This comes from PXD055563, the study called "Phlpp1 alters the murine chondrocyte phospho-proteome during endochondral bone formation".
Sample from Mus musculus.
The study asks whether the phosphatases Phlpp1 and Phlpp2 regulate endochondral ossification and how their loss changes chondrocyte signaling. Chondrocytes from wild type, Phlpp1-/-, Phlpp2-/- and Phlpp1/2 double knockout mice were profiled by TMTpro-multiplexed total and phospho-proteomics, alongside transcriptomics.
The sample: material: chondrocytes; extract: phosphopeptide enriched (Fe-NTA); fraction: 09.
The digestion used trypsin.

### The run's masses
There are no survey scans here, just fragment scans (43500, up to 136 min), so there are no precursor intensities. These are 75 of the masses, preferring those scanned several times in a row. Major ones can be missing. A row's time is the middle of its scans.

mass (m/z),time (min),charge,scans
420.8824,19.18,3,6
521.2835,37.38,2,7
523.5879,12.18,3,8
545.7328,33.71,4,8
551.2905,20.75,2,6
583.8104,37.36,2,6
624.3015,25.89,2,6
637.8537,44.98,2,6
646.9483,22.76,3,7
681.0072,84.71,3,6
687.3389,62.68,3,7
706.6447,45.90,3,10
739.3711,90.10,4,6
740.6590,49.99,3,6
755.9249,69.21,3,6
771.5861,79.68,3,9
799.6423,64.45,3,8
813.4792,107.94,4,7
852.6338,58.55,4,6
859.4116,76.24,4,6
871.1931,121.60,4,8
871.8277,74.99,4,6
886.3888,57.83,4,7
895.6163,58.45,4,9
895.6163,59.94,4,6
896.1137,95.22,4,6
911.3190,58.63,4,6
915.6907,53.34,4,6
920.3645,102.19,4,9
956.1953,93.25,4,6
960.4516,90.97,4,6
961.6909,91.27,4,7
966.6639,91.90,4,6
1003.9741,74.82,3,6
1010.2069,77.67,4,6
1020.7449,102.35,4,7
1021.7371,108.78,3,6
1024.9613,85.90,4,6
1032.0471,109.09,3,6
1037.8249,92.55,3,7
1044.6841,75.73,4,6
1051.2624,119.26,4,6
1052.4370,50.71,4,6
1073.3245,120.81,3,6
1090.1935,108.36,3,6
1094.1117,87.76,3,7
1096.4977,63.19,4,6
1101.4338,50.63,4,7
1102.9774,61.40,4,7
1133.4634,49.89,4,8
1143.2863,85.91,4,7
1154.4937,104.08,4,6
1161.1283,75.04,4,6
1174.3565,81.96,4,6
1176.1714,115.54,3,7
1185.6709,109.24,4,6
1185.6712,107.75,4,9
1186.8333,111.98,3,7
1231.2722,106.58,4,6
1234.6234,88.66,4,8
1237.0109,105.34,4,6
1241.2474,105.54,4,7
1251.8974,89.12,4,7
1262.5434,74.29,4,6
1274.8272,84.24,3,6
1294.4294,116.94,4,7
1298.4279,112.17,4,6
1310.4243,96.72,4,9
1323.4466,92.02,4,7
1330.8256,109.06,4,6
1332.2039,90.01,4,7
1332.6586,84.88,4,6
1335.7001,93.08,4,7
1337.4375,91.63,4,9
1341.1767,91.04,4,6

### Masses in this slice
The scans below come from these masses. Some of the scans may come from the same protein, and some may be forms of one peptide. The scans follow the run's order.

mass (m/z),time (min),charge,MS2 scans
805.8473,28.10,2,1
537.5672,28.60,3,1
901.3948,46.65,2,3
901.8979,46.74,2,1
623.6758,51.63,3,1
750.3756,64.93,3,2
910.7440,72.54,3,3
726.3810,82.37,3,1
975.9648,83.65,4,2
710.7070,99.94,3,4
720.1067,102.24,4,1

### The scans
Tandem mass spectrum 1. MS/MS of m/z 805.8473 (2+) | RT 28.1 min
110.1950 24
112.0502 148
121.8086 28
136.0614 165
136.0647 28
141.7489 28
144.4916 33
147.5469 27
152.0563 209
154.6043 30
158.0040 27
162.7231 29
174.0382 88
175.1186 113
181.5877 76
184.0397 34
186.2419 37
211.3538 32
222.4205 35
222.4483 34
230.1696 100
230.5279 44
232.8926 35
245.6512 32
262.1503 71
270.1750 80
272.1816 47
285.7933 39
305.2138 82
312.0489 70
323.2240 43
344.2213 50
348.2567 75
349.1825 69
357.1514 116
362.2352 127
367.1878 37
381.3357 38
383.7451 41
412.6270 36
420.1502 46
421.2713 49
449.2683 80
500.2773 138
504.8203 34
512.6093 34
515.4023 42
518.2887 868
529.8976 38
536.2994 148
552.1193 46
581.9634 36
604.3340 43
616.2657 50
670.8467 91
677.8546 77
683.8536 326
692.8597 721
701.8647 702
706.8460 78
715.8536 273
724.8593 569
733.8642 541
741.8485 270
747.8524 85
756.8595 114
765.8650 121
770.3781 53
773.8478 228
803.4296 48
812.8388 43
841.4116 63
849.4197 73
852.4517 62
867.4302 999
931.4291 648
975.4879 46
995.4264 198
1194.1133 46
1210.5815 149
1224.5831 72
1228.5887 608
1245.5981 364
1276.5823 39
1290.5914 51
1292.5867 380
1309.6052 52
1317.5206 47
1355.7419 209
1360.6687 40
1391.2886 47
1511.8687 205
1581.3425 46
Marked peaks: y1 at 175.1186; y2 at 262.1503; y3 at 349.1825; y9 at 995.4264; b1 at 362.2352; b2 at 449.2683; b3 at 616.2657; y9-CH4SO at 931.4291; b3-H3PO4 at 518.2887; a2 at 421.2713; precursor-H3PO4 2+ at 756.8595; precursor-CH4SO 2+ at 773.8478; intact tag at 305.2138
Shortlist:
1. [TMTpro]-GSS[Phospho]PPSAM[Oxidation]M[Oxidation]SSR	90%

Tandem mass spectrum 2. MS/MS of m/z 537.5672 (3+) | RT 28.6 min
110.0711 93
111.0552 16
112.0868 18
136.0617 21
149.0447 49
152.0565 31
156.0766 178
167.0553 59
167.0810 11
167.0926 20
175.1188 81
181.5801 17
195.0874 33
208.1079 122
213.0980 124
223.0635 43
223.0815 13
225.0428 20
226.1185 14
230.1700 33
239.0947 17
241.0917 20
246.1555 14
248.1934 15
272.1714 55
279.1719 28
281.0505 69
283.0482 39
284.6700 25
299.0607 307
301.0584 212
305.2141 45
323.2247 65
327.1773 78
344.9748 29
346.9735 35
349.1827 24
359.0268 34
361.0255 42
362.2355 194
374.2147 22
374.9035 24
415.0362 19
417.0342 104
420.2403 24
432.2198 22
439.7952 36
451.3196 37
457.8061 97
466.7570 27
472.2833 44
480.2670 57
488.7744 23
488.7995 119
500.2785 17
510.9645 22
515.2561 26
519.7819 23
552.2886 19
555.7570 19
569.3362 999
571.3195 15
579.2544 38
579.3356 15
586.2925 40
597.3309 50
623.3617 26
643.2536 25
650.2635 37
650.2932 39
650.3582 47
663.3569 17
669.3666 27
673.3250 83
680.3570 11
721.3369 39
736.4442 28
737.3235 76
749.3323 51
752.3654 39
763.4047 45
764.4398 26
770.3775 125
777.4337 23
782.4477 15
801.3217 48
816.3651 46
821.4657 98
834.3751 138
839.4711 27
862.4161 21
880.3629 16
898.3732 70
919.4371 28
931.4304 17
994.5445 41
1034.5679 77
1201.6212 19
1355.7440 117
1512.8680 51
Same neutral mass as scan 1, in a different charge state. Shared peaks include that scan's b1, y1 and y3.
Marked peaks: y1 at 175.1188; y3 at 349.1827; y5 at 643.2536; y7 at 801.3217; y8 at 898.3732; b1 at 362.2355; y4-CH4SO at 432.2198; y5-CH4SO at 579.2544; y6-CH4SO at 650.2932; y7-CH4SO at 737.3235; y8-CH4SO at 834.3751; y8-H2O at 880.3629; y9-CH4SO at 931.4304; imm(R-NH3) at 112.0868; intact tag at 305.2141
Shortlist:
1. [TMTpro]-GSS[Phospho]PPSAM[Oxidation]M[Oxidation]SSR	80%
2. [TMTpro]-GS[Phospho]SPPSAM[Oxidation]M[Oxidation]SSR	10%
Localization is not certain.

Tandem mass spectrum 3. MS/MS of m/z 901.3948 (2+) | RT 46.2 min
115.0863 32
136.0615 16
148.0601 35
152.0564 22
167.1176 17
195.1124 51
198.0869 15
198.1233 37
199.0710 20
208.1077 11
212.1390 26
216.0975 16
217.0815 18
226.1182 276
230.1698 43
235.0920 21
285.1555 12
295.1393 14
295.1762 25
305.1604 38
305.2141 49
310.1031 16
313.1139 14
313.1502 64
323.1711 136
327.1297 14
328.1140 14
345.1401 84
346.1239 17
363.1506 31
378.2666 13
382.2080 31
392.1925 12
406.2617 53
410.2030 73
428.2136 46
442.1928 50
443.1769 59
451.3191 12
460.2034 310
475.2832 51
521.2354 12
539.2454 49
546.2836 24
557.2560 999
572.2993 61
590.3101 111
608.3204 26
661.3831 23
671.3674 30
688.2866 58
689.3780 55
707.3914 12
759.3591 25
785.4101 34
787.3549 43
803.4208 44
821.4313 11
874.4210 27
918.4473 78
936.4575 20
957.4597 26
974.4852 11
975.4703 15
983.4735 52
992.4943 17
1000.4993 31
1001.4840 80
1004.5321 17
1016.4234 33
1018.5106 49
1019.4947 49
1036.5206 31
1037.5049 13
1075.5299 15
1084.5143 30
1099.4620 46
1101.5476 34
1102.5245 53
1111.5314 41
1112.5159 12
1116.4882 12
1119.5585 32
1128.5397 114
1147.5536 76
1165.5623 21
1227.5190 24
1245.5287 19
Marked peaks: y1 at 148.0601; y2 at 235.0920; y3 at 363.1506; y4 at 460.2034; y5 at 557.2560; b1 at 406.2617; b3 at 688.2866; b4 at 787.3549; b6 at 1016.4234; b8 at 1245.5287; y2-H2O at 217.0815; y3-H2O at 345.1401; y3-NH3 at 346.1239; y4-H2O at 442.1928; y4-NH3 at 443.1769; y5-H2O at 539.2454; b2-H3PO4 at 475.2832; b3-H3PO4 at 590.3101; b4-H3PO4 at 689.3780; b5-H3PO4 at 803.4208; b6-H3PO4 at 918.4473; b7-H3PO4 at 1019.4947; b7-H2O at 1099.4620; b8-H3PO4 at 1147.5536; b8-H2O at 1227.5190; a1 at 378.2666; a4 at 759.3591; internal-PP-CO at 167.1176; internal-PP at 195.1124; internal-QS-H2O at 198.0869; internal-QP-CO at 198.1233; internal-QS at 216.0975; internal-QP at 226.1182; internal-PQS-H2O at 295.1393; internal-PQS at 313.1502; internal-QPP at 323.1711; internal-PPQS at 410.2030; intact tag at 305.2141
Shortlist:
1. [TMTpro]-TS[Phospho]DVNDTQPPQSE	98%

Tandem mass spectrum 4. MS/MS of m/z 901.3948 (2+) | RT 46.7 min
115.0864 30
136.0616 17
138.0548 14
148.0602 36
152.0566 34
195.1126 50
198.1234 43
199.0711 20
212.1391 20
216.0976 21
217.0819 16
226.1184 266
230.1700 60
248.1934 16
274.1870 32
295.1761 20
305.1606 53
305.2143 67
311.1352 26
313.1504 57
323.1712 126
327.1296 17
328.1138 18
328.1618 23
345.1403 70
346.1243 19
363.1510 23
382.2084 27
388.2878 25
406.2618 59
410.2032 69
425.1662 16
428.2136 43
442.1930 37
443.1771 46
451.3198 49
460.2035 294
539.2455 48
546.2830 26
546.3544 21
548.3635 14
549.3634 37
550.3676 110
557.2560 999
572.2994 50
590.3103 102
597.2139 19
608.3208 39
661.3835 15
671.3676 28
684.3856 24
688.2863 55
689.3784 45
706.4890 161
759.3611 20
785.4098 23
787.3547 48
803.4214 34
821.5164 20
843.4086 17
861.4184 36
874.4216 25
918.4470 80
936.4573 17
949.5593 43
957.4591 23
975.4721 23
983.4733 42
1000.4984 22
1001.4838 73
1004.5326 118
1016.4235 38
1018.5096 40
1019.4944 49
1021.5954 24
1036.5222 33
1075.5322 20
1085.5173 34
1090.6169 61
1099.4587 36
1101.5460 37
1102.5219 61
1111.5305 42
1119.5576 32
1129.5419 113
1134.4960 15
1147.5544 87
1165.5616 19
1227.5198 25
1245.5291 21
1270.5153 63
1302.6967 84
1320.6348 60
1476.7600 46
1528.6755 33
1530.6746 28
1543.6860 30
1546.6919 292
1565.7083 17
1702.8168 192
The same precursor as scan 3 and at about the same time. Shared peaks include that scan's b3, b4, b6, b8, y1, y3, y4 and y5.
Marked peaks: y1 at 148.0602; y3 at 363.1510; y4 at 460.2035; y5 at 557.2560; b1 at 406.2618; b3 at 688.2863; b4 at 787.3547; b6 at 1016.4235; b8 at 1245.5291; y2-H2O at 217.0819; y3-H2O at 345.1403; y3-NH3 at 346.1243; y4-H2O at 442.1930; y4-NH3 at 443.1771; y5-H2O at 539.2455; b3-H3PO4 at 590.3103; b4-H3PO4 at 689.3784; b5-H3PO4 at 803.4214; b6-H3PO4 at 918.4470; b7-H3PO4 at 1019.4944; b7-H2O at 1099.4587; b8-H3PO4 at 1147.5544; b8-H2O at 1227.5198; a4 at 759.3611; internal-PQS at 313.1504; internal-QPP at 323.1712; internal-PPQS at 410.2032; intact tag at 305.2143
Shortlist:
1. [TMTpro]-TS[Phospho]DVNDTQPPQSE	99%

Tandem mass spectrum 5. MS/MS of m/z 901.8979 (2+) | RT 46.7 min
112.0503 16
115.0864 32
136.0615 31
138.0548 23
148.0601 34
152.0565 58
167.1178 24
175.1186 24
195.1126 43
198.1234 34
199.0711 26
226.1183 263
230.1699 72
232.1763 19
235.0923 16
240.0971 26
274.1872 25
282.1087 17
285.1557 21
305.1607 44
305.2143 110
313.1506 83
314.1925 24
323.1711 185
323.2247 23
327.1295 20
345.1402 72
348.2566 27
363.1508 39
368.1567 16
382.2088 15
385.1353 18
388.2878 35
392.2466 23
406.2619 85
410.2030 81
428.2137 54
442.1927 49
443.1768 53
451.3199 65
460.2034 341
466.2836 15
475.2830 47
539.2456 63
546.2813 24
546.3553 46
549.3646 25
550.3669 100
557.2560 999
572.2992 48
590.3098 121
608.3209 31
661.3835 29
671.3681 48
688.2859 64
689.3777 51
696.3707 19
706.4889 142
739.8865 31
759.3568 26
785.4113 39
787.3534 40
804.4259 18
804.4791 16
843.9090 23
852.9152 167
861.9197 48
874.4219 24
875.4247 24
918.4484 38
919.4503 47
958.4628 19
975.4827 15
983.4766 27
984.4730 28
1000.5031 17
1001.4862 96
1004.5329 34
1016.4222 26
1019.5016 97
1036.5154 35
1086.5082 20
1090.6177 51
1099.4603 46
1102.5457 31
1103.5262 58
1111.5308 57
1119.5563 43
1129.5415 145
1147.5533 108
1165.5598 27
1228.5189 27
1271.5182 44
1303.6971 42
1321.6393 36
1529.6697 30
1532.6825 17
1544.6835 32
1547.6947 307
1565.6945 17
Marked peaks: y1 at 148.0601; y2 at 235.0923; y3 at 363.1508; y4 at 460.2034; y5 at 557.2560; b1 at 406.2619; b3 at 688.2859; b4 at 787.3534; b6 at 1016.4222; y3-H2O at 345.1402; y4-H2O at 442.1927; y4-NH3 at 443.1768; y5-H2O at 539.2456; b2-H3PO4 at 475.2830; b3-H3PO4 at 590.3098; b4-H3PO4 at 689.3777; b6-H3PO4 at 918.4484; b7-H3PO4 at 1019.5016; b7-H2O at 1099.4603; b8-H3PO4 at 1147.5533; a4 at 759.3568; internal-PQS at 313.1506; internal-QPP at 323.1711; internal-PPQS at 410.2030; intact tag at 305.2143; b6-H3PO4 iso1 at 919.4503
Shortlist:
1. [TMTpro]-TS[Phospho]DVNDTQPPQSE isolated at M+1	98%

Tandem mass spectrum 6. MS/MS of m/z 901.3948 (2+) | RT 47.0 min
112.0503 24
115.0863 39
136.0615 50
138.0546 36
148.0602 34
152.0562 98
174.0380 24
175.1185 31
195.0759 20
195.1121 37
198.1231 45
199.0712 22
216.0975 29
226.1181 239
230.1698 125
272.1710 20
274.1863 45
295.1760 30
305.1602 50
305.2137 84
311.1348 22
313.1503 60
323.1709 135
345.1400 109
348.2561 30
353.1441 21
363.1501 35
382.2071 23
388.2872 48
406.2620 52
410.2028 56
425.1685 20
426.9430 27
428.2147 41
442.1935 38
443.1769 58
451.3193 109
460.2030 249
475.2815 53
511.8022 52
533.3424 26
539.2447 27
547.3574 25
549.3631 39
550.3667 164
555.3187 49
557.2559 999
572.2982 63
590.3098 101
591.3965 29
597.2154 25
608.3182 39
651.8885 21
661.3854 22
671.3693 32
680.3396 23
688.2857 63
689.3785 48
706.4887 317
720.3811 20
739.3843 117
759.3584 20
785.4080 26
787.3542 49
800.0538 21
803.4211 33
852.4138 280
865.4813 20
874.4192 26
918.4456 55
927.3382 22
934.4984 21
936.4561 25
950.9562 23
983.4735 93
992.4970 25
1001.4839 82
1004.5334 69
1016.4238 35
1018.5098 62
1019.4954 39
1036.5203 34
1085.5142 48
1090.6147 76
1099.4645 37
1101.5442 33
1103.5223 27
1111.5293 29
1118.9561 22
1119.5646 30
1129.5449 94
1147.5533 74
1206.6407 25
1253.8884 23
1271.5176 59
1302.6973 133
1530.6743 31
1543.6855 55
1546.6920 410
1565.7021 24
The same precursor as scan 3. The peaks in common include scan 3's b1, b3, b4, b6, y1, y3, y4 and y5.
Marked peaks: y1 at 148.0602; y3 at 363.1501; y4 at 460.2030; y5 at 557.2559; b1 at 406.2620; b3 at 688.2857; b4 at 787.3542; b6 at 1016.4238; y3-H2O at 345.1400; y4-H2O at 442.1935; y4-NH3 at 443.1769; y5-H2O at 539.2447; b2-H3PO4 at 475.2815; b3-H3PO4 at 590.3098; b4-H3PO4 at 689.3785; b5-H3PO4 at 803.4211; b6-H3PO4 at 918.4456; b7-H3PO4 at 1019.4954; b7-H2O at 1099.4645; b8-H3PO4 at 1147.5533; a4 at 759.3584; internal-PQS at 313.1503; internal-QPP at 323.1709; internal-PPQS at 410.2028; intact tag at 305.2137
Shortlist:
1. [TMTpro]-TS[Phospho]DVNDTQPPQSE	99%

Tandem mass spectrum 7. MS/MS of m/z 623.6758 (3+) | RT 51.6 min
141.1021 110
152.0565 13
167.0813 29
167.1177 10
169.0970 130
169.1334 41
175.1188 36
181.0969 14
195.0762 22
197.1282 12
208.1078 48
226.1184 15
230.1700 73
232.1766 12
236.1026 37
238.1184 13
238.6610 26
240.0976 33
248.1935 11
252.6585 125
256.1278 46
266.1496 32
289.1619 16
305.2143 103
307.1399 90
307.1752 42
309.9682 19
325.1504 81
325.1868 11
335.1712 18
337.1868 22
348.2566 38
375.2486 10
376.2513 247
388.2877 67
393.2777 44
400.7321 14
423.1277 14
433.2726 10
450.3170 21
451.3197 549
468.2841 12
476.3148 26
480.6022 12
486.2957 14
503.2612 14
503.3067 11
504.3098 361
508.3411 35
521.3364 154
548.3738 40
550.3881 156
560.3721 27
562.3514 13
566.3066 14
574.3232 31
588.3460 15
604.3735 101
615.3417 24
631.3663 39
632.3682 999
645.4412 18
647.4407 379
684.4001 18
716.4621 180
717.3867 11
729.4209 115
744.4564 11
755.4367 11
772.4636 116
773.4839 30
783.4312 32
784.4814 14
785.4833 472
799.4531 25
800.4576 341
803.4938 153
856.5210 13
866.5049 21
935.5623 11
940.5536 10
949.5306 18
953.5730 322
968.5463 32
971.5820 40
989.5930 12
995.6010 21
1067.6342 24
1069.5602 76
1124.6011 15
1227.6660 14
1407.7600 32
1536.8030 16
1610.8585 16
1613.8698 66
Marked peaks: y1 at 451.3197; y2 at 550.3881; y3 at 647.4407; y7 at 1069.5602; b1 at 376.2513; b2 at 504.3098; b3 at 632.3682; b4 at 729.4209; b5 at 800.4576; b7 at 968.5463; y4-H3PO4 at 716.4621; y5-H3PO4 at 803.4938; y7-H3PO4 at 971.5820; b2-H2O at 486.2957; b3-NH3 at 615.3417; b5-NH3 at 783.4312; b9-H3PO4 at 1124.6011; a1 at 348.2566; a2 at 476.3148; a3 at 604.3735; a5 at 772.4636; a7 at 940.5536; internal-PA-CO at 141.1021; internal-PA at 169.0970; internal-PV-CO at 169.1334; internal-PV at 197.1282; internal-QP at 226.1184; internal-PAS-H2O at 238.1184; internal-PAS at 256.1278; internal-PAP at 266.1496; internal-PAPA at 337.1868; internal-PASS[Phospho] at 423.1277; intact tag at 305.2143
Shortlist:
1. [TMTpro]-AQQPAPASS[Phospho]PVK[TMTpro]	95%

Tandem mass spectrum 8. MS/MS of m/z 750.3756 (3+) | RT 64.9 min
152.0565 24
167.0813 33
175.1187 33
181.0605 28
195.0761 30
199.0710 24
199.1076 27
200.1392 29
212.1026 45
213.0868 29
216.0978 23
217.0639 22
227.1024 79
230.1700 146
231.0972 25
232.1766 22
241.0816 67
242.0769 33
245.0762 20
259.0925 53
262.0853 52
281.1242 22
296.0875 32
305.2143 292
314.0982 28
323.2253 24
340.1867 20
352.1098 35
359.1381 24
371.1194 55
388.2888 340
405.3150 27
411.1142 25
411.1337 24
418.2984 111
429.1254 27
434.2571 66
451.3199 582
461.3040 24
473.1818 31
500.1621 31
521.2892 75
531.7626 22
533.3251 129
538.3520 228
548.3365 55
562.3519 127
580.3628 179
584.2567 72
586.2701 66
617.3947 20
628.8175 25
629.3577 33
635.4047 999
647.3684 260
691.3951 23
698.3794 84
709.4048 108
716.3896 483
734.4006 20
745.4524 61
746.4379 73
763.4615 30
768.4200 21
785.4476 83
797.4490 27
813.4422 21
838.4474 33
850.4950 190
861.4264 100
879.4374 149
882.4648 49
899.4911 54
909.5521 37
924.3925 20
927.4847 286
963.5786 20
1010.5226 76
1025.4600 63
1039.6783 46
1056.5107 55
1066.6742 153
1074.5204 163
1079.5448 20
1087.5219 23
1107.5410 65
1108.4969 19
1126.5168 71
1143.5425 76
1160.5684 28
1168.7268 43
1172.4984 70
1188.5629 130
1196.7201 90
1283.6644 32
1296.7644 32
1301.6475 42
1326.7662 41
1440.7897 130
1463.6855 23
Marked peaks: y1 at 451.3199; y2 at 538.3520; y3 at 635.4047; y4 at 763.4615; y5 at 850.4950; y6 at 963.5786; b1 at 418.2984; b2 at 533.3251; b3 at 647.3684; b6 at 1025.4600; b7 at 1172.4984; y3-H2O at 617.3947; y4-H2O at 745.4524; y4-NH3 at 746.4379; b3-H2O at 629.3577; b4-H3PO4 at 716.3896; b5-H3PO4 at 813.4422; b6-H3PO4 at 927.4847; b7-H3PO4 at 1074.5204; b7-CH4SO at 1108.4969; b8-H3PO4 at 1188.5629; b9-H3PO4 at 1301.6475; internal-PN at 212.1026; internal-SQ at 216.0978; internal-NM[Oxidation] at 262.0853; internal-PNM[Oxidation] at 359.1381; internal-PNM[Oxidation]N at 473.1818; intact tag at 305.2143
Shortlist:
1. [TMTpro]-LDNS[Phospho]PNM[Oxidation]NISQPSK[TMTpro]	99%

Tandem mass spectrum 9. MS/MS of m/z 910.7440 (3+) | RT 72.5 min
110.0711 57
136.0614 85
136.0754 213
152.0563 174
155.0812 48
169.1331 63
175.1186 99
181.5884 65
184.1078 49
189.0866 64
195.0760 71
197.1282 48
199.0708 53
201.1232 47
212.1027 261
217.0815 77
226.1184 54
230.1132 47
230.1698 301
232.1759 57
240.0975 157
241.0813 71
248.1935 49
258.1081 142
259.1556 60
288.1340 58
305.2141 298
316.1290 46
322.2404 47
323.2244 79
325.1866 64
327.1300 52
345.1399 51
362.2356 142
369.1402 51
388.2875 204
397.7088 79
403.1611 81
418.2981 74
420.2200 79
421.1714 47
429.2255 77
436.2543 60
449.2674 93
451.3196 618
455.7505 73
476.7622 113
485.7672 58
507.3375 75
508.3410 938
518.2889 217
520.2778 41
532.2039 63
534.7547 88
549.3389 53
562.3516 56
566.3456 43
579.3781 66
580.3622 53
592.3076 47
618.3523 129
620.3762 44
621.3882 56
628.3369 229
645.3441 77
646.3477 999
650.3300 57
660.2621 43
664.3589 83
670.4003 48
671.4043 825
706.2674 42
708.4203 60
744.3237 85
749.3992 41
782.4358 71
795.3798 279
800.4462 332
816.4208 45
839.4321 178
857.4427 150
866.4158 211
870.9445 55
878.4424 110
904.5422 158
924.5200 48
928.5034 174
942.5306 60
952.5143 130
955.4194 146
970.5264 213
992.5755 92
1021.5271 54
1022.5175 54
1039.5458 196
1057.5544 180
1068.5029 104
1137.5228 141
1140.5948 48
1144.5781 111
Marked peaks: y1 at 451.3196; y2 at 508.3410; y3 at 671.4043; y4 at 800.4462; y5 at 928.5034; y6 at 1057.5544; y7 at 1144.5781; b1 at 362.2356; b2 at 449.2674; b4 at 744.3237; b6 at 955.4194; b7 at 1068.5029; y4-H2O at 782.4358; y5-H2O 2+ at 455.7505; y6-H2O at 1039.5458; b3-H3PO4 at 518.2889; b4-H3PO4 at 646.3477; b6-H3PO4 at 857.4427; b7-H3PO4 at 970.5264; b8-H3PO4 at 1137.5228; internal-PN-CO at 184.1078; internal-TS at 189.0866; internal-SE-H2O at 199.0708; internal-PN at 212.1027; internal-SE at 217.0815; internal-QP at 226.1184; internal-EQ-CO at 230.1132; internal-EQ-H2O at 240.0975; internal-EQ at 258.1081; internal-PNL at 325.1866; internal-SEQ-H2O at 327.1300; internal-SEQ at 345.1399; internal-QEY-H2O at 403.1611; internal-QEY at 421.1714; imm(Y) at 136.0754; intact tag at 305.2141
Shortlist:
1. [TMTpro]-GSS[Phospho]QPNLS[Phospho]TSYSEQEYGK[TMTpro]	40%
2. [TMTpro]-GSS[Phospho]QPNLSTS[Phospho]YSEQEYGK[TMTpro]	30%
3. [TMTpro]-GSS[Phospho]QPNLSTSY[Phospho]SEQEYGK[TMTpro]	15%
4. [TMTpro]-GSS[Phospho]QPNLST[Phospho]SYSEQEYGK[TMTpro]	10%
Localization is not certain.

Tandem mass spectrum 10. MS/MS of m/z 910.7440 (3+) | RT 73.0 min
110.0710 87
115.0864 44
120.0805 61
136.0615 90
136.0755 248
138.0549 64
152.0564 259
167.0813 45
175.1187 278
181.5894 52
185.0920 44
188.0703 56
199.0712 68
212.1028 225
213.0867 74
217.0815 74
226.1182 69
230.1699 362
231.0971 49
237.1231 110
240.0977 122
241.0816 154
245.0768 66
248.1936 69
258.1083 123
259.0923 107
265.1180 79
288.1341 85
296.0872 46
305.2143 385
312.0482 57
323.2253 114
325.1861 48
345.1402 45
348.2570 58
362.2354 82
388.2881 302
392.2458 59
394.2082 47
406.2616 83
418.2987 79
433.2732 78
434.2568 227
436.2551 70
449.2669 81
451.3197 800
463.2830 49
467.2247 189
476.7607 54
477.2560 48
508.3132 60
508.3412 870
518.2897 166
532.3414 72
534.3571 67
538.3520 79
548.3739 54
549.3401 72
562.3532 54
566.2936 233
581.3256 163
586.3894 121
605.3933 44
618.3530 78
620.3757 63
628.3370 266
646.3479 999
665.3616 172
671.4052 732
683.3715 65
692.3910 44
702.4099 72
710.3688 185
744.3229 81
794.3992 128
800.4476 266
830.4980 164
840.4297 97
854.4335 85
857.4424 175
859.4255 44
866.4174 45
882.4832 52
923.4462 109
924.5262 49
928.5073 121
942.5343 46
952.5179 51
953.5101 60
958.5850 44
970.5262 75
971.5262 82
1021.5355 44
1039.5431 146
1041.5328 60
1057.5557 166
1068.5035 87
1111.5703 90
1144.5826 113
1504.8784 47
Marked peaks: y1 at 451.3197; y2 at 508.3412; y3 at 671.4052; y4 at 800.4476; y5 at 928.5073; y6 at 1057.5557; y7 at 1144.5826; b1 at 362.2354; b2 at 449.2669; b4 at 744.3229; b7 at 1068.5035; y6-H2O at 1039.5431; b3-H3PO4 at 518.2897; b4-H3PO4 at 646.3479; b6-H3PO4 at 857.4424; b7-H3PO4 at 970.5262; internal-PNL at 325.1861; internal-SEQ at 345.1402; imm(Y) at 136.0755; intact tag at 305.2143; b7-H3PO4 iso1 at 971.5262
Shortlist:
1. [TMTpro]-GSS[Phospho]QPNLS[Phospho]TSYSEQEYGK[TMTpro]	35%
2. [TMTpro]-GSS[Phospho]QPNLSTSY[Phospho]SEQEYGK[TMTpro]	25%
3. [TMTpro]-GSS[Phospho]QPNLSTS[Phospho]YSEQEYGK[TMTpro]	20%
4. [TMTpro]-GSS[Phospho]QPNLST[Phospho]SYSEQEYGK[TMTpro]	15%
Localization is not certain.

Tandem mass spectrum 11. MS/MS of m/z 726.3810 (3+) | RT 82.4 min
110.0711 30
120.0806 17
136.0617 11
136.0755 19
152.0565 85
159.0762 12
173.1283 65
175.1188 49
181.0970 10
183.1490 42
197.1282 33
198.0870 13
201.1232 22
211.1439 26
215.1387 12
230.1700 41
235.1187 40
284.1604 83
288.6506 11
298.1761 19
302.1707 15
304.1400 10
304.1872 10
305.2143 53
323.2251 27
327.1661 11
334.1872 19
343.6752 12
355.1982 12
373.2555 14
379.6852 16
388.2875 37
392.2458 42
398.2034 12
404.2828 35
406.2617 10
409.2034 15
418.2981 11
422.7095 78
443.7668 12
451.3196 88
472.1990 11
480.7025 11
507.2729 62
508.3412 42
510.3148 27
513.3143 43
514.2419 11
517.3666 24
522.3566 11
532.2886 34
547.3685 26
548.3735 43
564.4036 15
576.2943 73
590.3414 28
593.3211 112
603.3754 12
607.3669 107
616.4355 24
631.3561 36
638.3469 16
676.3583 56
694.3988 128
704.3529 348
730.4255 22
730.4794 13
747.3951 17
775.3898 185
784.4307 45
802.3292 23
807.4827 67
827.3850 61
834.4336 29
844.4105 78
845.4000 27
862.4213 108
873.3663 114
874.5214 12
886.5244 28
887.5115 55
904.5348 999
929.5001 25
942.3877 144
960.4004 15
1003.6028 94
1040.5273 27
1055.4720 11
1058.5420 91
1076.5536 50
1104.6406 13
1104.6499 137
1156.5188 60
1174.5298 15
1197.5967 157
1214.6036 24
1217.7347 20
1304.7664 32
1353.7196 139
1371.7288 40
Marked peaks: y1 at 175.1188; y3 at 373.2555; y4 at 510.3148; y5 at 607.3669; y5 2+ at 304.1872; y6 at 694.3988; y7 at 807.4827; y8 at 904.5348; y9 at 1003.6028; y10 at 1104.6499; y11 at 1217.7347; y12 at 1304.7664; b1 at 392.2458; b2 at 507.2729; b4 at 802.3292; b5 at 873.3663; b6 at 960.4004; b8 at 1174.5298; y5-NH3 at 590.3414; y8-H2O at 886.5244; y8-NH3 at 887.5115; y8-H2O 2+ at 443.7668; b3-H3PO4 at 576.2943; b4-H3PO4 at 704.3529; b5-H3PO4 at 775.3898; b6-H3PO4 at 862.4213; b6-H2O at 942.3877; b7-H2O at 1055.4720; b8-H3PO4 at 1076.5536; b8-H2O at 1156.5188; internal-AS at 159.0762; internal-SL-CO at 173.1283; internal-PL-CO at 183.1490; internal-VP at 197.1282; internal-SL at 201.1232; internal-PL at 211.1439; internal-LT at 215.1387; internal-PH at 235.1187; internal-SLT-H2O at 284.1604; internal-TVP at 298.1761; internal-SLT at 302.1707; internal-PHV at 334.1872; internal-PLSPH at 532.2886; internal-PLSPHV at 631.3561; imm(H) at 110.0711; intact tag at 305.2143
Shortlist:
1. [TMTpro]-SDS[Phospho]QASLTVPLSPHVVR	99%

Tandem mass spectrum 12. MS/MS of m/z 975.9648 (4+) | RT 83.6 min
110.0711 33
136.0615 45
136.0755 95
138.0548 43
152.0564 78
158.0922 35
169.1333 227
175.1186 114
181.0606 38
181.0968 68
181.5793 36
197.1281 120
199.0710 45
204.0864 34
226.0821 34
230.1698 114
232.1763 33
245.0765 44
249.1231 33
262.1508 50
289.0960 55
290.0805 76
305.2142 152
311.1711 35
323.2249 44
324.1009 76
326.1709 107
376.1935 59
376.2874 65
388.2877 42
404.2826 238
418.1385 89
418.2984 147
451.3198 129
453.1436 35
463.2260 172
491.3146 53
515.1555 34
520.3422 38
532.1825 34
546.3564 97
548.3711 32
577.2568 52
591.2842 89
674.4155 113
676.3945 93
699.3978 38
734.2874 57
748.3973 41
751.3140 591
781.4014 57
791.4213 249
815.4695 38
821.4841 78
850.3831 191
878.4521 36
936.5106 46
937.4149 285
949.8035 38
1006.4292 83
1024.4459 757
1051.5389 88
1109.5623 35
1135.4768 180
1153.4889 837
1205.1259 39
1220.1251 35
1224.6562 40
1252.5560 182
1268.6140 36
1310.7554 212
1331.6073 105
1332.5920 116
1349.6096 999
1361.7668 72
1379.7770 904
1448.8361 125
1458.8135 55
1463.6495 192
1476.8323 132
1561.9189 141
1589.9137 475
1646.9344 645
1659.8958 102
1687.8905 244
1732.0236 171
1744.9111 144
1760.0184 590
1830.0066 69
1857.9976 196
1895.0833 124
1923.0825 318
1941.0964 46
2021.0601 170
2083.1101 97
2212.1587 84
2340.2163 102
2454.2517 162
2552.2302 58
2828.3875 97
Marked peaks: y1 at 175.1186; y2 at 262.1508; y3 at 376.1935; y4 at 463.2260; y5 at 591.2842; y6 at 751.3140; y7 at 850.3831; y8 at 937.4149; y9 at 1024.4459; y10 at 1153.4889; y11 at 1252.5560; y12 at 1349.6096; y13 at 1463.6495; b1 at 404.2826; b2 at 491.3146; b4 at 676.3945; b5 at 791.4213; b6 at 878.4521; b7 at 1310.7554; b10 at 1687.8905; b11 at 1744.9111; b12 at 1857.9976; b13 at 2021.0601; b17 at 2552.2302; y1-NH3 at 158.0922; y6-NH3 at 734.2874; y9-H2O at 1006.4292; y10-H2O at 1135.4768; y12-H2O at 1331.6073; y12-NH3 at 1332.5920; b8-H3PO4 at 1379.7770; b9-H3PO4 at 1476.8323; b10-H3PO4 at 1589.9137; b11-H3PO4 at 1646.9344; b12-H3PO4 at 1760.0184; b13-H3PO4 at 1923.0825; b14-H3PO4 at 2083.1101; b15-H3PO4 at 2212.1587; b16-H3PO4 at 2340.2163; b17-H3PO4 at 2454.2517; a1 at 376.2874; a3 at 520.3422; a10 at 1659.8958; a12 at 1830.0066; internal-PV-CO at 169.1333; internal-PV at 197.1281; internal-C[Carbamidomethyl]Q at 289.0960; internal-C[Carbamidomethyl]E at 290.0805; internal-NPV at 311.1711; internal-YC[Carbamidomethyl] at 324.1009; internal-PVE at 326.1709; internal-C[Carbamidomethyl]EQ at 418.1385; internal-YC[Carbamidomethyl]E at 453.1436; internal-C[Carbamidomethyl]EQN at 532.1825; imm(Y) at 136.0755; intact tag at 305.2142
Shortlist:
1. [TMTpro]-VSGQDSK[TMTpro]S[Phospho]PLGLYC[Carbamidomethyl]EQNPVESSVC[Carbamidomethyl]QSNSR	99%

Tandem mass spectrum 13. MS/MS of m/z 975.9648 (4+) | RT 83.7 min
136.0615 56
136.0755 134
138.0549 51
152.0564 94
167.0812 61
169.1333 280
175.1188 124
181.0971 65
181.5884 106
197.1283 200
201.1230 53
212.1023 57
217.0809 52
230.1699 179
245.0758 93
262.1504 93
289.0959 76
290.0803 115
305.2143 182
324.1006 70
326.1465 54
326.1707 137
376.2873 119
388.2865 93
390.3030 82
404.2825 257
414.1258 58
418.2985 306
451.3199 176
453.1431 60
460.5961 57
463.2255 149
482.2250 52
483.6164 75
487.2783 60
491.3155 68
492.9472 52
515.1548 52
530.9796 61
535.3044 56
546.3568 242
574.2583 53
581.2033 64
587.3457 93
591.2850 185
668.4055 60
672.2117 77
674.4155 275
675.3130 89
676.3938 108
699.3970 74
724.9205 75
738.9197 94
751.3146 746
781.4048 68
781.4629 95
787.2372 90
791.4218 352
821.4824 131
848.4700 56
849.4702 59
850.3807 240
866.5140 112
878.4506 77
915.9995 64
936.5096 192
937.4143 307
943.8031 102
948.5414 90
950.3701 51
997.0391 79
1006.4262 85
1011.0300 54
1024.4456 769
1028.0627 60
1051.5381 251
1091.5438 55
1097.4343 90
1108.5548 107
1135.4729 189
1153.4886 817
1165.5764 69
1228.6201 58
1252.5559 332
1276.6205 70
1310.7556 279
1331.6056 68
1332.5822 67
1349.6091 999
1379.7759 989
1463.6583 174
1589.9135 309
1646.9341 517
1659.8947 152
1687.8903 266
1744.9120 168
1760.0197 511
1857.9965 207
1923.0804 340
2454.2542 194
The same precursor as scan 12 and at about the same time. Shared peaks include that scan's y6, y7, y8, y9, y10, y11, y12 and y13.
Marked peaks: y1 at 175.1188; y2 at 262.1504; y4 at 463.2255; y5 at 591.2850; y6 at 751.3146; y7 at 850.3807; y8 at 937.4143; y9 at 1024.4456; y10 at 1153.4886; y11 at 1252.5559; y12 at 1349.6091; y12 2+ at 675.3130; y13 at 1463.6583; b1 at 404.2825; b2 at 491.3155; b4 at 676.3938; b5 at 791.4218; b6 at 878.4506; b7 at 1310.7556; b10 at 1687.8903; b11 at 1744.9120; b12 at 1857.9965; b13 2+ at 1011.0300; b17 2+ at 1276.6205; y5-NH3 at 574.2583; y10-H2O at 1135.4729; y12-H2O at 1331.6056; y12-NH3 at 1332.5822; b8-H3PO4 at 1379.7759; b9-H3PO4 2+ at 738.9197; b10-H3PO4 at 1589.9135; b11-H3PO4 at 1646.9341; b12-H3PO4 at 1760.0197; b13-H3PO4 at 1923.0804; b17-H3PO4 at 2454.2542; a1 at 376.2873; a10 at 1659.8947; internal-PV-CO at 169.1333; internal-PV at 197.1283; internal-NP at 212.1023; internal-ES at 217.0809; internal-C[Carbamidomethyl]Q at 289.0959; internal-C[Carbamidomethyl]E at 290.0803; internal-YC[Carbamidomethyl] at 324.1006; internal-PVE at 326.1707; internal-YC[Carbamidomethyl]E at 453.1431; internal-YC[Carbamidomethyl]EQ at 581.2033; imm(Y) at 136.0755; intact tag at 305.2143
Shortlist:
1. [TMTpro]-VSGQDSK[TMTpro]S[Phospho]PLGLYC[Carbamidomethyl]EQNPVESSVC[Carbamidomethyl]QSNSR	99%

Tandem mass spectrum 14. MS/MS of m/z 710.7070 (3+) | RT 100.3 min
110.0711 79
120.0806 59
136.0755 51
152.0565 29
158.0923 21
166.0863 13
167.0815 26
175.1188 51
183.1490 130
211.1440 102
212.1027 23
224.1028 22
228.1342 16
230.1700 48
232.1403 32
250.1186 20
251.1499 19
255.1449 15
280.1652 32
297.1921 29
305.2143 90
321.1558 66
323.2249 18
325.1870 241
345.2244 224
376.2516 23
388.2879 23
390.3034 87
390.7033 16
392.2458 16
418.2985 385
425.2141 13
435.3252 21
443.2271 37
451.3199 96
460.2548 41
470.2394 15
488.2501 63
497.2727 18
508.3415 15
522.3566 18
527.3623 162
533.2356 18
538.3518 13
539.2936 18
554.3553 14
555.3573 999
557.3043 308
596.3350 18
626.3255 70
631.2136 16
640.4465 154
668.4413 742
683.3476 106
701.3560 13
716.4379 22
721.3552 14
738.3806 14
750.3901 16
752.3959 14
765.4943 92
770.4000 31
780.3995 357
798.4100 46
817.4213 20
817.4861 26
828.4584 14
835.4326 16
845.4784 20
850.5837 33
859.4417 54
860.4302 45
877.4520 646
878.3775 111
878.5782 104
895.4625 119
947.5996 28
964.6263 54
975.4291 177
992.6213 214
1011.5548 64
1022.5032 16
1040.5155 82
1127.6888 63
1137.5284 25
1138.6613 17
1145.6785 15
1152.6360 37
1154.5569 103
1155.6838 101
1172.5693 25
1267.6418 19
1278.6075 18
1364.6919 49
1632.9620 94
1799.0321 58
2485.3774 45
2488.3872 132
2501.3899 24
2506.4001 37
Marked peaks: y1 at 175.1188; y2 at 232.1403; y3 at 345.2244; y4 at 460.2548; y5 at 557.3043; y8 at 878.3775; y9 at 975.4291; b1 at 418.2985; b2 at 555.3573; b3 at 668.4413; b4 at 765.4943; b5 at 878.5782; b6 at 992.6213; b7 at 1155.6838; y1-NH3 at 158.0923; y4-NH3 at 443.2271; y5-H2O at 539.2936; y6-H3PO4 at 626.3255; y7-H3PO4 at 683.3476; y8-H3PO4 at 780.3995; y8-H3PO4 2+ at 390.7033; y9-H3PO4 at 877.4520; y10-H3PO4 at 1040.5155; y11-H3PO4 at 1154.5569; y12-H3PO4 at 1267.6418; y13-H3PO4 at 1364.6919; b7-NH3 at 1138.6613; a1 at 390.3034; a2 at 527.3623; a3 at 640.4465; a5 at 850.5837; a6 at 964.6263; a7 at 1127.6888; internal-LP-CO at 183.1490; internal-LP at 211.1440; internal-LN at 228.1342; internal-HL at 251.1499; internal-PLN at 325.1870; internal-PLNY at 488.2501; internal-PPGS[Phospho]PD at 631.2136; imm(H) at 110.0711; imm(Y) at 136.0755; intact tag at 305.2143
Shortlist:
1. [TMTpro]-IHLPLNYPPGS[Phospho]PDLGR	99%

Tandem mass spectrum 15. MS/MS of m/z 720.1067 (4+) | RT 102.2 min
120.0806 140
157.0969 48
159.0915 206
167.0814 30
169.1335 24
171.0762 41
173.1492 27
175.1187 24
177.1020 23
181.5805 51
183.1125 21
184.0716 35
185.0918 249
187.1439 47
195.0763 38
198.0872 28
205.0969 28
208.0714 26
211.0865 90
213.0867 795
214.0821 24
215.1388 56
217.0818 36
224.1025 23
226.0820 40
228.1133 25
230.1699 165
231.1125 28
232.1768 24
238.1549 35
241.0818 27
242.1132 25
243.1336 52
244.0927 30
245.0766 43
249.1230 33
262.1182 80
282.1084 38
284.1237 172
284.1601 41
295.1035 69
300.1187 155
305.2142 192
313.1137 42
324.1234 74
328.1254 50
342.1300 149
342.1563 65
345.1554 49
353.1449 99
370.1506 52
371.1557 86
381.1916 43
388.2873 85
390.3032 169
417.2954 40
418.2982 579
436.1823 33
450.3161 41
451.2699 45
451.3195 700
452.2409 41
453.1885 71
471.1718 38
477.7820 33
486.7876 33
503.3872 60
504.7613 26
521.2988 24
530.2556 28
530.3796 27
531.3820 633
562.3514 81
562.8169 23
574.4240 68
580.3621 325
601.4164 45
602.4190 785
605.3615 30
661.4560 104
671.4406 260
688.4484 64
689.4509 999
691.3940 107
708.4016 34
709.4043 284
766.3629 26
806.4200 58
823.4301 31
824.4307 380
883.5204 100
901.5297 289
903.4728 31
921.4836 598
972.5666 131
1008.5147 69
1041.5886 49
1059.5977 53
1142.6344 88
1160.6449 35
Marked peaks: y1 at 451.3195; y2 at 580.3621; y3 at 709.4043; y4 at 824.4307; y5 at 921.4836; y6 at 1008.5147; y6 2+ at 504.7613; b1 at 418.2982; b2 at 531.3820; b3 at 602.4190; b4 at 689.4509; b6 at 901.5297; b7 at 972.5666; b8 at 1059.5977; b9 at 1160.6449; y2-H2O at 562.3514; y3-H2O at 691.3940; y4-H2O at 806.4200; y5-H2O at 903.4728; y5-H2O 2+ at 452.2409; b4-H2O at 671.4406; b6-H2O at 883.5204; b8-H2O at 1041.5886; b9-H2O at 1142.6344; a1 at 390.3032; a2 at 503.3872; a3 at 574.4240; a4 at 661.4560; internal-SP-CO at 157.0969; internal-SP-H2O at 167.0814; internal-SP at 185.0918; internal-TL-CO at 187.1439; internal-PD at 213.0867; internal-TL at 215.1388; internal-DE-CO at 217.0818; internal-EN-H2O at 226.0820; internal-LE at 243.1336; internal-EN at 244.0927; internal-DE at 245.0766; internal-SPD-H2O at 282.1084; internal-PDA at 284.1237; internal-SPD at 300.1187; internal-PDE at 342.1300; internal-ASPD at 371.1557; internal-PDEE at 471.1718; imm(W) at 159.0915; intact tag at 305.2142
Shortlist:
1. [TMTpro]-LLASPDASTLENS[Phospho]WSPDEEK[TMTpro]	85%
2. something else	15%

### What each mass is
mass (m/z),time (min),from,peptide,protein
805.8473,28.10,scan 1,[TMTpro]-GSS[Phospho]PPSAM[Oxidation]M[Oxidation]SSR,Ncoa3
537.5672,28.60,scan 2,[TMTpro]-GSS[Phospho]PPSAM[Oxidation]M[Oxidation]SSR (site uncertain),Ncoa3
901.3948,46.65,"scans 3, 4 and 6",[TMTpro]-TS[Phospho]DVNDTQPPQSE,Myh10
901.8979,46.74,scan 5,[TMTpro]-TS[Phospho]DVNDTQPPQSE isolated at M+1,Myh10
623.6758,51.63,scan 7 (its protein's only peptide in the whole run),[TMTpro]-AQQPAPASS[Phospho]PVK[TMTpro],Mrtfa (rests on one peptide)
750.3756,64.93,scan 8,[TMTpro]-LDNS[Phospho]PNM[Oxidation]NISQPSK[TMTpro],Ncoa3
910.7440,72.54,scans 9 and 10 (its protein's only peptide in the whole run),[TMTpro]-GSS[Phospho]QPNLS[Phospho]TSYSEQEYGK[TMTpro] (site uncertain),Epn2 (rests on one peptide)
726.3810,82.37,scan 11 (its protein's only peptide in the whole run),[TMTpro]-SDS[Phospho]QASLTVPLSPHVVR,Smcr8 (rests on one peptide)
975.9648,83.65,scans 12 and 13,[TMTpro]-VSGQDSK[TMTpro]S[Phospho]PLGLYC[Carbamidomethyl]EQNPVESSVC[Carbamidomethyl]QSNSR,Ncoa3
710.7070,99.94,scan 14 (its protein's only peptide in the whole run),[TMTpro]-IHLPLNYPPGS[Phospho]PDLGR,Pcdh1 (rests on one peptide)
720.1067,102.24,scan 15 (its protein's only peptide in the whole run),[TMTpro]-LLASPDASTLENS[Phospho]WSPDEEK[TMTpro],Tcirg1 (rests on one peptide)

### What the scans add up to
- Scans 1, 2, 8, 12 and 13: 3 peptides of Nuclear receptor coactivator 3 (Ncoa3, O09000). These scans cover residues 541-583 and 1302-1313 of its 1398 residues.